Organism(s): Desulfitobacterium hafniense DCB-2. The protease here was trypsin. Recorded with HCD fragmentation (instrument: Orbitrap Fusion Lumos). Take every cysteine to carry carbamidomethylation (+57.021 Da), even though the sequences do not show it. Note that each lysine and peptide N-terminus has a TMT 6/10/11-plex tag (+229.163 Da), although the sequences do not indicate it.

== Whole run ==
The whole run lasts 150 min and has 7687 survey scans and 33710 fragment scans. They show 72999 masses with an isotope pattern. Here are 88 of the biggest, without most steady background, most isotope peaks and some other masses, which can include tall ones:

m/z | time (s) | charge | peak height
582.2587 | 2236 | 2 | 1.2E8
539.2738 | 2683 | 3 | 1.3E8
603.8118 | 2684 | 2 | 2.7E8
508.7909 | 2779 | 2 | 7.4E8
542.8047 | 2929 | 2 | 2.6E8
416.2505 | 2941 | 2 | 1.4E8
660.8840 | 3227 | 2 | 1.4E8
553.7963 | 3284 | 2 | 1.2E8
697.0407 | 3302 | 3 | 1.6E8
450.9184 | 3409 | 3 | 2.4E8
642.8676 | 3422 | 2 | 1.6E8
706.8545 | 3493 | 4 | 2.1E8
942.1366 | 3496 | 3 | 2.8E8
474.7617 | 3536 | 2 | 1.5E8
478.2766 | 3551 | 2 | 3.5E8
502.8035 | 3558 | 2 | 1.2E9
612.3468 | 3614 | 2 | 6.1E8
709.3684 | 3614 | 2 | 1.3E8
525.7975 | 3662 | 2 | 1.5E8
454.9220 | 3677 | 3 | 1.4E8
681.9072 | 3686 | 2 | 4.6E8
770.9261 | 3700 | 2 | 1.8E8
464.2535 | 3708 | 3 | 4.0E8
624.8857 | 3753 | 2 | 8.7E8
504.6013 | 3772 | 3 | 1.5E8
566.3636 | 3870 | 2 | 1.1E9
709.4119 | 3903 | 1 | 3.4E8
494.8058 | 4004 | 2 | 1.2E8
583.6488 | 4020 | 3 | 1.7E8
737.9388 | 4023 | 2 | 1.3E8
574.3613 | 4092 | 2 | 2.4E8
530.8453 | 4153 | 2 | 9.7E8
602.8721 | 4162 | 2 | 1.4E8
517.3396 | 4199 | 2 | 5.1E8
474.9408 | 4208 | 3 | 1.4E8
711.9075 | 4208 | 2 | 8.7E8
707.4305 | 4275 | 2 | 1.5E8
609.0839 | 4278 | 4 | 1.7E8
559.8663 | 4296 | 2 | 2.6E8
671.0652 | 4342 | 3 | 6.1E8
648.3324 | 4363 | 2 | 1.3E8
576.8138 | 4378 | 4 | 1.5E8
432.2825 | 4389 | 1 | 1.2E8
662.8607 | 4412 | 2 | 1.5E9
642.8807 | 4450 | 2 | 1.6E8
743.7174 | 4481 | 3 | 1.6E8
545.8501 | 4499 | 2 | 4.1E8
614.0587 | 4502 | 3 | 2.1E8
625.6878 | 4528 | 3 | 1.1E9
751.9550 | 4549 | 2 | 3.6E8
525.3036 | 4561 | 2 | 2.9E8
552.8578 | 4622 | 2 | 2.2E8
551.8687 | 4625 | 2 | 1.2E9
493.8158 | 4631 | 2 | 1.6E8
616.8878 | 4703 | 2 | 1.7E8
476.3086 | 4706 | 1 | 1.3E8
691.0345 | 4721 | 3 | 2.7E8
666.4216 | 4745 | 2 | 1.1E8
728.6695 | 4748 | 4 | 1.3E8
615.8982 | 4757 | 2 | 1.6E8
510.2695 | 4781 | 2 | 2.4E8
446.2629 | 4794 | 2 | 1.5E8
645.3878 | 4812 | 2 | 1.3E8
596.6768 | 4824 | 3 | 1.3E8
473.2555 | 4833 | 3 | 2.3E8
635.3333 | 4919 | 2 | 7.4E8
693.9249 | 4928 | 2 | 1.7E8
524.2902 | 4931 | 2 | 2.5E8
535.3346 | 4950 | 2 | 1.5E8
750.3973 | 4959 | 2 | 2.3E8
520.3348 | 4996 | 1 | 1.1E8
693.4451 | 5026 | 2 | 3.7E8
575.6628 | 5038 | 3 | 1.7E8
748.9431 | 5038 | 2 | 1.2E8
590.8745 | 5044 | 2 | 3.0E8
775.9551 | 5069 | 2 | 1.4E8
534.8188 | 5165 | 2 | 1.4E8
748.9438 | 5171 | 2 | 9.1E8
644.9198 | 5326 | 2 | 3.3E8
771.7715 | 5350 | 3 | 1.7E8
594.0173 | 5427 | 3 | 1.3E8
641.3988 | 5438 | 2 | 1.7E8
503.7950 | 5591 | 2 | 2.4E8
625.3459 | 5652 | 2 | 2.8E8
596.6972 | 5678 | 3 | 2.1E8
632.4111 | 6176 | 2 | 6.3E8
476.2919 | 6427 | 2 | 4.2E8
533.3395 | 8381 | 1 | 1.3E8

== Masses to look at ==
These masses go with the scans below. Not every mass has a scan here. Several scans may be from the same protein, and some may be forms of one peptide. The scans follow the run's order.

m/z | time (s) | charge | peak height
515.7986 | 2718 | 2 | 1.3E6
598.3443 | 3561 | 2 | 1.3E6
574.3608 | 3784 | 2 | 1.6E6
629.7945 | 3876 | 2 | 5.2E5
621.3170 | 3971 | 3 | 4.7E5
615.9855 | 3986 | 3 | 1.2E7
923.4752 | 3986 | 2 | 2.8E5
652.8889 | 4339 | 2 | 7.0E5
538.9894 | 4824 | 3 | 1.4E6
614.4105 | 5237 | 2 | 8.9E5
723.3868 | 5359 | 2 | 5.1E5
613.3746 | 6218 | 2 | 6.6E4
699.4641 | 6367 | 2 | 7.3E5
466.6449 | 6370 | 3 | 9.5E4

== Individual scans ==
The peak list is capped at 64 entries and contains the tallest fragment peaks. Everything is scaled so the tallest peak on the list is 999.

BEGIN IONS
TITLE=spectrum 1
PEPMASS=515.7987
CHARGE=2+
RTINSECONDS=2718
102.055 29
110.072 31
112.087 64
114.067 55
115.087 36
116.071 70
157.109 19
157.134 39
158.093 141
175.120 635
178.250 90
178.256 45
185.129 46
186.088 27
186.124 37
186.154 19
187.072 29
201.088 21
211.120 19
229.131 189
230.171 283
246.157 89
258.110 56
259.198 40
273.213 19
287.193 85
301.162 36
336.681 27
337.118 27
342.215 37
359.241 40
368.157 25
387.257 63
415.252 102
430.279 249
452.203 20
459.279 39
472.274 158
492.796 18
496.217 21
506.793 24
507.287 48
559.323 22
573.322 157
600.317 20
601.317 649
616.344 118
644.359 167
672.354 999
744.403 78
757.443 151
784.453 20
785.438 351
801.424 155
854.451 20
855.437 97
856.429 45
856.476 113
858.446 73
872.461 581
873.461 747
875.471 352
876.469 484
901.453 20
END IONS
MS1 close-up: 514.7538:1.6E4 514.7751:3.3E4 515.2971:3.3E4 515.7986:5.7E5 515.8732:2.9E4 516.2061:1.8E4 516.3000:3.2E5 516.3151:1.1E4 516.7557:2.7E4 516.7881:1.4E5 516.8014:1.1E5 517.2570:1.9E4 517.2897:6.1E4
Proposed peptide: GQGEAIAR - confident
Source protein: Acetyl-coenzyme A carboxylase carboxyl transferase subunit alpha (accA, B8FTK8)
Explained peaks:
mz,ion
672.354,b5
601.317,b4
175.120,y1
785.438,b6
230.171,intact tag
430.279,y4
229.131,y2-NH3
644.359,a5
472.274,b3
573.322,a4
757.443,a6
158.093,y1-NH3
616.344,y6
856.476,b7
415.252,b2
246.157,y2
287.193,b1
744.403,y7
112.087,imm R-NH3
387.257,a2
258.110,GEA internal
507.287,parent-NH3 2+
185.129,AI internal
359.241,y3
259.198,a1
157.134,AI-CO internal
342.215,y3-NH3
187.072,GE internal
102.055,imm E
186.088,QG internal
506.793,parent-H2O 2+
559.323,y5
201.088,EA internal
157.109,y1-H2O

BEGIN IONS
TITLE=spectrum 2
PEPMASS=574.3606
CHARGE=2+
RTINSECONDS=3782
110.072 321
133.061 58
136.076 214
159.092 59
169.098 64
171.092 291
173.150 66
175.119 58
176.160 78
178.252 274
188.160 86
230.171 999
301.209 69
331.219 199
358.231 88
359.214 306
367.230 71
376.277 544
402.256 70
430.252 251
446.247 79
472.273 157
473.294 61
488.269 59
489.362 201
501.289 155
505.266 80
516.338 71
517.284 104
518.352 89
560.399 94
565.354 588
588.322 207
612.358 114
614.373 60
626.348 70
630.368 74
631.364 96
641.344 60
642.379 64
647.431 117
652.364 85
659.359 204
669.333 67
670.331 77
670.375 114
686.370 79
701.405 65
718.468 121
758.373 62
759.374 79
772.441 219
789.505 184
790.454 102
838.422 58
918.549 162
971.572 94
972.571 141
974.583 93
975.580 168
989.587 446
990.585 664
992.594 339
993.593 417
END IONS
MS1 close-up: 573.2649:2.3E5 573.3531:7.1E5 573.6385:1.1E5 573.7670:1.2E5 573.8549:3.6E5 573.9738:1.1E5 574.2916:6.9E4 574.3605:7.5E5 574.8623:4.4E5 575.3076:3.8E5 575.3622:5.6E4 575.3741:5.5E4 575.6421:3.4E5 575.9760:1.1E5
Proposed peptide: EAASALK - confident
Source protein: Acetyl-coenzyme A carboxylase carboxyl transferase subunit alpha (accA, B8FTK8)
Explained peaks:
mz,ion
230.171,intact tag
565.354,parent-H2O 2+
376.277,y1
359.214,b1
430.252,b2
772.441,b6
588.322,b4
659.359,b5
489.362,y2
331.219,a1
789.505,y6
501.289,b3
718.468,y5
647.431,y4
631.364,a5
560.399,y3
402.256,a2
473.294,a3
641.344,b5-H2O

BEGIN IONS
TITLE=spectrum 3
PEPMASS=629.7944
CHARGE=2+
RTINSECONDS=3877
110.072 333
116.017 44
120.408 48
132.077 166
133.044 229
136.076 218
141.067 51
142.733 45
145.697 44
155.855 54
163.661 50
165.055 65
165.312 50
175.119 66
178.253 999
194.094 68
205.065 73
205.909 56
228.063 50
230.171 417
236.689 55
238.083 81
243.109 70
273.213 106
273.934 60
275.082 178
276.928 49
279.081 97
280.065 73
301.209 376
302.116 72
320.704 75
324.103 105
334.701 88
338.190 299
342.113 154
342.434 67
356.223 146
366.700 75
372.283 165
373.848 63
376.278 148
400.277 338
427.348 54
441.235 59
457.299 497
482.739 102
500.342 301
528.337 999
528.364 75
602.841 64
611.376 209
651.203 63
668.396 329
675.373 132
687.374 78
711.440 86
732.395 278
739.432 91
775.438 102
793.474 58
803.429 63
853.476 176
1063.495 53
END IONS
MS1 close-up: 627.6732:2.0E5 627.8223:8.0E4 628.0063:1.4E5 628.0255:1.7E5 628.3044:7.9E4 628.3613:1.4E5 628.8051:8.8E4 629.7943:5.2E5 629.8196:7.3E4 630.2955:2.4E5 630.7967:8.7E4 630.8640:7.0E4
Proposed peptide: AVGAM(ox)GANCY - confident
Source protein: Beta-lactamase domain protein (Dhaf_3607, B8FQT7)
Explained peaks:
mz,ion
528.337,b4
457.299,b3
230.171,intact tag
301.209,b1
400.277,b2
668.396,b6-CH4SO
500.342,a4
732.395,b6
133.044,imm C(cam)
136.076,imm Y
611.376,b5-CH4SO
853.476,b8-CH4SO
372.283,a2
342.113,y2
675.373,b5
273.213,a1
324.103,y2-H2O
775.438,a7
739.432,b7-CH4SO
243.109,GAN internal
803.429,b7

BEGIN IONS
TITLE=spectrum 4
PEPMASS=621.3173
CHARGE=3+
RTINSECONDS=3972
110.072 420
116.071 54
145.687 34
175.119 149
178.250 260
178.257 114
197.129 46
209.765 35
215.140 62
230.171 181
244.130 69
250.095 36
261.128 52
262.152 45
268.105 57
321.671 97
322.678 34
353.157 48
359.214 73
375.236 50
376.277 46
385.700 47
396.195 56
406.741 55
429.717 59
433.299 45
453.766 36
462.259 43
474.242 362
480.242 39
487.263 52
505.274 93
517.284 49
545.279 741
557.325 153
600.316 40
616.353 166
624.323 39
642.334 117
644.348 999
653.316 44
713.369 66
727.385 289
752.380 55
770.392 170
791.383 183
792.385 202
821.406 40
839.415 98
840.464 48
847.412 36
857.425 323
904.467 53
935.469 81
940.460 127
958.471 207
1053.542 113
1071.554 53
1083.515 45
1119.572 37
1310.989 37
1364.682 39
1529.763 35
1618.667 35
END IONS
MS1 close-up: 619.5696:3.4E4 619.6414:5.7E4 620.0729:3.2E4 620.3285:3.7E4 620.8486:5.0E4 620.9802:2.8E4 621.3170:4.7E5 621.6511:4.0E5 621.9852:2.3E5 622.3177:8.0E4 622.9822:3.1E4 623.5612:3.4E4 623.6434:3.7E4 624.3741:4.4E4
Proposed peptide: no reliable match

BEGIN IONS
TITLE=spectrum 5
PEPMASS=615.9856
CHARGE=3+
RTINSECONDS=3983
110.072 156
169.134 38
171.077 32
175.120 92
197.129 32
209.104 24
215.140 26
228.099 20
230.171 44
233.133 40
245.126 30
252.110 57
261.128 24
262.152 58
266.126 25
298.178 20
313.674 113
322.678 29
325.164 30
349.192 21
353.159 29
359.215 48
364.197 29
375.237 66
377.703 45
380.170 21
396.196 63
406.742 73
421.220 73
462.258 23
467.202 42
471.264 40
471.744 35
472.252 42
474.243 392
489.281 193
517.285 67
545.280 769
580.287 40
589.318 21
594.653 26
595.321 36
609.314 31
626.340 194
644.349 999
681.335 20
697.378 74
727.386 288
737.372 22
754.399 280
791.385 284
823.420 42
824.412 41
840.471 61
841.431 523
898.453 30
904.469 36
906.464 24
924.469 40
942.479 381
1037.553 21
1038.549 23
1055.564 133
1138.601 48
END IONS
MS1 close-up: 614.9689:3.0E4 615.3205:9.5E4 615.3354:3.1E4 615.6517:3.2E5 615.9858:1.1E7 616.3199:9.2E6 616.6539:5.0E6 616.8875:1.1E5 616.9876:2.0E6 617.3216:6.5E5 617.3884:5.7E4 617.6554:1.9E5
Proposed peptide: EDAVM(ox)LTSGAHNLSR - confident
Source protein: Beta-lactamase domain protein (Dhaf_3607, B8FQT7)
Explained peaks:
mz,ion
644.349,b4
545.280,b3
841.431,y8
474.243,b2
942.479,y9
727.386,b5-CH4SO
791.385,b5
754.399,y7
626.340,y5
489.281,y4
110.072,imm H
1055.564,y10
313.674,y5 2+
175.120,y1
697.378,y6
421.220,y8 2+
517.285,a3
375.237,y3
840.471,b6-CH4SO
262.152,y2
252.110,HN internal
1138.601,y11-CH4SO
359.215,b1
377.703,y7 2+
230.171,intact tag
823.420,y8-H2O
472.252,y4-NH3
824.412,y8-NH3
924.469,y9-H2O
233.133,M(ox)L-CO internal
904.469,b6
471.744,y9 2+
197.129,LT-H2O internal
609.314,y5-NH3
245.126,y2-NH3
353.159,SGAH internal
215.140,LT internal
594.653,parent-CH4SO 3+
266.126,GAH internal
261.128,M(ox)L internal
209.104,AH internal
1038.549,y10-H2O 13C
737.372,y7-NH3
1037.553,y10-H2O
349.192,y6 2+
380.170,GAHN internal

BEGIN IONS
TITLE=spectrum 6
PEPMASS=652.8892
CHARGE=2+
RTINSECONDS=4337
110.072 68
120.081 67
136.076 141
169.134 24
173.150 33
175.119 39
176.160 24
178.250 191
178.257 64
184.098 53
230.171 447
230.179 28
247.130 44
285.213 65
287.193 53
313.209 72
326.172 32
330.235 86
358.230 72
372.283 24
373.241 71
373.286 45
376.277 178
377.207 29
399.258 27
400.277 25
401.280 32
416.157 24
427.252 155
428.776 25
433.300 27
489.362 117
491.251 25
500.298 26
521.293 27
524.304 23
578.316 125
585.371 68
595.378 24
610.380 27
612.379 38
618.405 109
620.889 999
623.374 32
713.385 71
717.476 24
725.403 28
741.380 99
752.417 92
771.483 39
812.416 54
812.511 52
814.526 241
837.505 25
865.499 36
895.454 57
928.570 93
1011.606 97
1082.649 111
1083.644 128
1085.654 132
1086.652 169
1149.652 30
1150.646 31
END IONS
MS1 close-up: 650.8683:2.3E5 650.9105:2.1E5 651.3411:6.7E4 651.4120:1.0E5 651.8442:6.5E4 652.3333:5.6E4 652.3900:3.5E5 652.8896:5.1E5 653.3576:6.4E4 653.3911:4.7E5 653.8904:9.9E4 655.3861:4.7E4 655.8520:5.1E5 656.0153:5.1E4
Proposed peptide: M(ox)NPVELK - confident
Source protein: Glycine cleavage system H protein (gcvH, B8FT32)
Explained peaks:
mz,ion
620.889,parent-CH4SO 2+
230.171,intact tag
814.526,y5
376.277,y1
427.252,b2-CH4SO
489.362,y2
618.405,y3
928.570,y6
752.417,b5-CH4SO
865.499,b6-CH4SO
623.374,b4-CH4SO
377.207,b1
399.258,y5-NH3 2+
491.251,b2
717.476,y4
524.304,b3-CH4SO

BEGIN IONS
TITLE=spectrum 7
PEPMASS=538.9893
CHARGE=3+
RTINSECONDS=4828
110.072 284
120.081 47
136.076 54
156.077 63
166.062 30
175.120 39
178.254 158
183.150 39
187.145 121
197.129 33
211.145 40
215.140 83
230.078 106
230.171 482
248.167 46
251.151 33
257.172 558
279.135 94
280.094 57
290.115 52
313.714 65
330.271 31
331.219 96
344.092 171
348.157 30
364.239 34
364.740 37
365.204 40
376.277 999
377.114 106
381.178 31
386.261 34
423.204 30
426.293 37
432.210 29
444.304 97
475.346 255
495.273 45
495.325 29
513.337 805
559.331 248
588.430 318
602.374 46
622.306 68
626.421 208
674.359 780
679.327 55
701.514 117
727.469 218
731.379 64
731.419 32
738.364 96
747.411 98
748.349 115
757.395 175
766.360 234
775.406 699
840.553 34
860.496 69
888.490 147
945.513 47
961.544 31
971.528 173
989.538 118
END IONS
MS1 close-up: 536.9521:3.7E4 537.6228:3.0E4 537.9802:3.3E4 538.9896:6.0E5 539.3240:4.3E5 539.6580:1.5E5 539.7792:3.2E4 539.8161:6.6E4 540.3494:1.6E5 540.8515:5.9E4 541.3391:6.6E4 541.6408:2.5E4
Proposed peptide: TLDDTITLHK - confident
Source protein: Restriction modification system DNA specificity domain protein (Dhaf_3953, B8FSH8)
Explained peaks:
mz,ion
376.277,y1
513.337,y2
674.359,b4
775.406,b5
257.172,y2 2+
230.171,intact tag
110.072,imm H
559.331,b3
727.469,y4
626.421,y3
757.395,b5-H2O
971.528,b7-H2O
888.490,b6
187.145,TI-CO internal
989.538,b7
747.411,a5
444.304,b2
331.219,b1
215.140,TI internal
860.496,a6
313.714,y3 2+
426.293,b2-H2O
364.239,y4 2+
840.553,y5
251.151,LH internal
197.129,TI-H2O internal
961.544,a7
495.325,y2-H2O

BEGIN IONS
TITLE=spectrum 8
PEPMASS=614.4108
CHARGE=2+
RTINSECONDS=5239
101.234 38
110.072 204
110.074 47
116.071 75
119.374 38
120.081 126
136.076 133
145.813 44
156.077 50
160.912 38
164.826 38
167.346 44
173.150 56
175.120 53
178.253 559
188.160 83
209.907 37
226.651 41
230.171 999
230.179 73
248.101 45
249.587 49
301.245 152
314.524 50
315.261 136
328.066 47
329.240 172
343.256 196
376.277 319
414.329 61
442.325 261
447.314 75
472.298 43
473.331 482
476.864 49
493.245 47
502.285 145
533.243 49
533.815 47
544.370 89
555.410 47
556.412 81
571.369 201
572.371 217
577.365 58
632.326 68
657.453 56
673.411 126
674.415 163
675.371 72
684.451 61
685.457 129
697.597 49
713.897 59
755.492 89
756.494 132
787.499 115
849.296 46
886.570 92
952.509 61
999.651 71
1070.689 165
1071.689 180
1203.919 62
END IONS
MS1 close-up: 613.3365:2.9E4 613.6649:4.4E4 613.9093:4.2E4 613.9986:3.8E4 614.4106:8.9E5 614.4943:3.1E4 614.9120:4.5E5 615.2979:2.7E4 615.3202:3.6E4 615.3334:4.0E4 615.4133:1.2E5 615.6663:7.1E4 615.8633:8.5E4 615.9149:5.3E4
Proposed peptide: LVEIAPK - confident
Source protein: Oligopeptide/dipeptide ABC transporter, ATPase subunit (Dhaf_0457, B8G201)
Explained peaks:
mz,ion
230.171,intact tag
473.331,y2
376.277,y1
442.325,b2
571.369,b3
343.256,b1
315.261,a1
544.370,y3
755.492,b5
684.451,b4
414.329,a2
657.453,y4

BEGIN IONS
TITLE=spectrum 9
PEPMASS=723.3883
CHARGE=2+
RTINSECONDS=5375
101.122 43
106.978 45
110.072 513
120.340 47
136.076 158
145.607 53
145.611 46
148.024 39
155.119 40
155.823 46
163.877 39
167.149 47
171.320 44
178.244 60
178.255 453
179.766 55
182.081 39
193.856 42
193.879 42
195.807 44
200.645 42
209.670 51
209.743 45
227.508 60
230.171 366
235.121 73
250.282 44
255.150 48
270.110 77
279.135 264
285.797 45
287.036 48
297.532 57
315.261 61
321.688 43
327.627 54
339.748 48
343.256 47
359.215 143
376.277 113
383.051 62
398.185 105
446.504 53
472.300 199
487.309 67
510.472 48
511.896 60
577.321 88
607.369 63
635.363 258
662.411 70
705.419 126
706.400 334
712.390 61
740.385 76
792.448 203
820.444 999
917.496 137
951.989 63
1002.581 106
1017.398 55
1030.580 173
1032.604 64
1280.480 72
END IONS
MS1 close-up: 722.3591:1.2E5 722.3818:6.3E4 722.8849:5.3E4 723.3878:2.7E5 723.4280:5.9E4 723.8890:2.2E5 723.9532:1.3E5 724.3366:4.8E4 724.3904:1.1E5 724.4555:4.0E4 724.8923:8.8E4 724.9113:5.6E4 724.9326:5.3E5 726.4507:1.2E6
Proposed peptide: ELYANPLHPY - confident
Source protein: Oligopeptide/dipeptide ABC transporter, ATPase subunit (Dhaf_0457, B8G201)
Explained peaks:
mz,ion
820.444,b5
110.072,imm H
230.171,intact tag
706.400,b4
279.135,y2
635.363,b3
792.448,a5
472.300,b2
1030.580,b7
136.076,imm Y
359.215,b1
917.496,b6
1002.581,a7
398.185,y3-H2O
235.121,HP internal
607.369,a3
182.081,y1

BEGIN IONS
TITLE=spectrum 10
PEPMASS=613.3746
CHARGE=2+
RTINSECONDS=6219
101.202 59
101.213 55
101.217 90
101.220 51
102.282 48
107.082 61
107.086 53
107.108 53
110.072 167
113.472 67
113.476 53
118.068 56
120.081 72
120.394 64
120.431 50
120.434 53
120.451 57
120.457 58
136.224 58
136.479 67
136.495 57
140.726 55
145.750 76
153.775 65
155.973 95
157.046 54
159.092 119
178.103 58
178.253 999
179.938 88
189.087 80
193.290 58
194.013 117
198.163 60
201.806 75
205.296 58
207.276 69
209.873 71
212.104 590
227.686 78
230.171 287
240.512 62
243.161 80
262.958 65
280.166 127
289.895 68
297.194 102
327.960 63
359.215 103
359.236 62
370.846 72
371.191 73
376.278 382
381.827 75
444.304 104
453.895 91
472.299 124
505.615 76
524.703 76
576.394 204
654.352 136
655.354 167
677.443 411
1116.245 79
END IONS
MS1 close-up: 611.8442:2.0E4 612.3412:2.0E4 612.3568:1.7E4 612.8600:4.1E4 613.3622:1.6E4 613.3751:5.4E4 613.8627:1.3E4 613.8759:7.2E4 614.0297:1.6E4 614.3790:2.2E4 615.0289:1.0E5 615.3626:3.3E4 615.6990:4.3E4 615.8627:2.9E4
Proposed peptide: none found

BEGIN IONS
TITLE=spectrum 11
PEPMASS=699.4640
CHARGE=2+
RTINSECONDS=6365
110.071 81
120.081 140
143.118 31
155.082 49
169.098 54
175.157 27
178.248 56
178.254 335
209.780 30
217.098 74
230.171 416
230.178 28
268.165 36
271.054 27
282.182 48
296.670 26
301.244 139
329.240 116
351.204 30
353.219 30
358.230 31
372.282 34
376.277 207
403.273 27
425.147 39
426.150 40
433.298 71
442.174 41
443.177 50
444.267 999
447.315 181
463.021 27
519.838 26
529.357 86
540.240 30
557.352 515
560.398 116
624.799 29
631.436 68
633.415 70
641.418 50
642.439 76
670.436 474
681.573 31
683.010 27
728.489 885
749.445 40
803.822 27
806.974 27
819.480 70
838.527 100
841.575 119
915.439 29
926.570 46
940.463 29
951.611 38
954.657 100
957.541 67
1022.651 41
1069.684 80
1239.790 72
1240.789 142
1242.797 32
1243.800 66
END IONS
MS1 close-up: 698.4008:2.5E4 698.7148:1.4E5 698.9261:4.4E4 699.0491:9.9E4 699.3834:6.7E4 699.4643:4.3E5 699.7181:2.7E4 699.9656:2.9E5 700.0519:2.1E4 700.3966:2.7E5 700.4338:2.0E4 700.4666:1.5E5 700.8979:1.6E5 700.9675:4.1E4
Proposed peptide: VDIIPALAK - confident
Source protein: Phospho-2-dehydro-3-deoxyheptonate aldolase (Dhaf_1152, B8G0Z6)
Explained peaks:
mz,ion
444.267,b2
728.489,y5
557.352,b3
670.436,b4
230.171,intact tag
376.277,y1
447.315,y2
301.244,a1
841.575,y6
329.240,b1
560.398,y3
838.527,b6
954.657,y7
529.357,a3
1069.684,y8
642.439,a4
631.436,y4
169.098,PA internal
282.182,IPA internal
1022.651,b8
951.611,b7
353.219,PALA internal

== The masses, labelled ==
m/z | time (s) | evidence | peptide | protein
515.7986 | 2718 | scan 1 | GQGEAIAR | accA
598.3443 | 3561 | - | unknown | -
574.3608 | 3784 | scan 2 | EAASALK | accA
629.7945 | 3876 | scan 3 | AVGAM(ox)GANCY | Beta-lactamase domain protein (B8FQT7)
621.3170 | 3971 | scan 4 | unknown | -
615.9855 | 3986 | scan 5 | EDAVM(ox)LTSGAHNLSR | Beta-lactamase domain protein (B8FQT7)
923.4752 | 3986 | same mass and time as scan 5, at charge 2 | EDAVM(ox)LTSGAHNLSR | Beta-lactamase domain protein (B8FQT7)
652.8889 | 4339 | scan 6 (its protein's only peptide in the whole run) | M(ox)NPVELK | gcvH (rests on one peptide)
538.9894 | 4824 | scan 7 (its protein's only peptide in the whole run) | TLDDTITLHK | Restriction modification system DNA specificity domain protein (B8FSH8) (rests on one peptide)
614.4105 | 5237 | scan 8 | LVEIAPK | Oligopeptide/dipeptide ABC transporter, ATPase subunit (B8G201)
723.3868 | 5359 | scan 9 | ELYANPLHPY | Oligopeptide/dipeptide ABC transporter, ATPase subunit (B8G201)
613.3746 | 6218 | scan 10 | unknown | -
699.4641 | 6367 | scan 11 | VDIIPALAK | Phospho-2-dehydro-3-deoxyheptonate aldolase (B8G0Z6)
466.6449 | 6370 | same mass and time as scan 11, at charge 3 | VDIIPALAK | Phospho-2-dehydro-3-deoxyheptonate aldolase (B8G0Z6)

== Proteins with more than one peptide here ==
- Scans 1 and 2: 2 peptides of Acetyl-coenzyme A carboxylase carboxyl transferase subunit alpha (accA, B8FTK8). These scans cover residues 172-179 and 242-248 of its 319 residues.
- Scans 3 and 5: 2 peptides of Beta-lactamase domain protein (Dhaf_3607, B8FQT7). These scans cover residues 6-15 and 80-94 of its 205 residues.
- Scans 8 and 9: 2 peptides of Oligopeptide/dipeptide ABC transporter, ATPase subunit (Dhaf_0457, B8G201). These scans cover residues 233-239 and 241-250 of its 321 residues.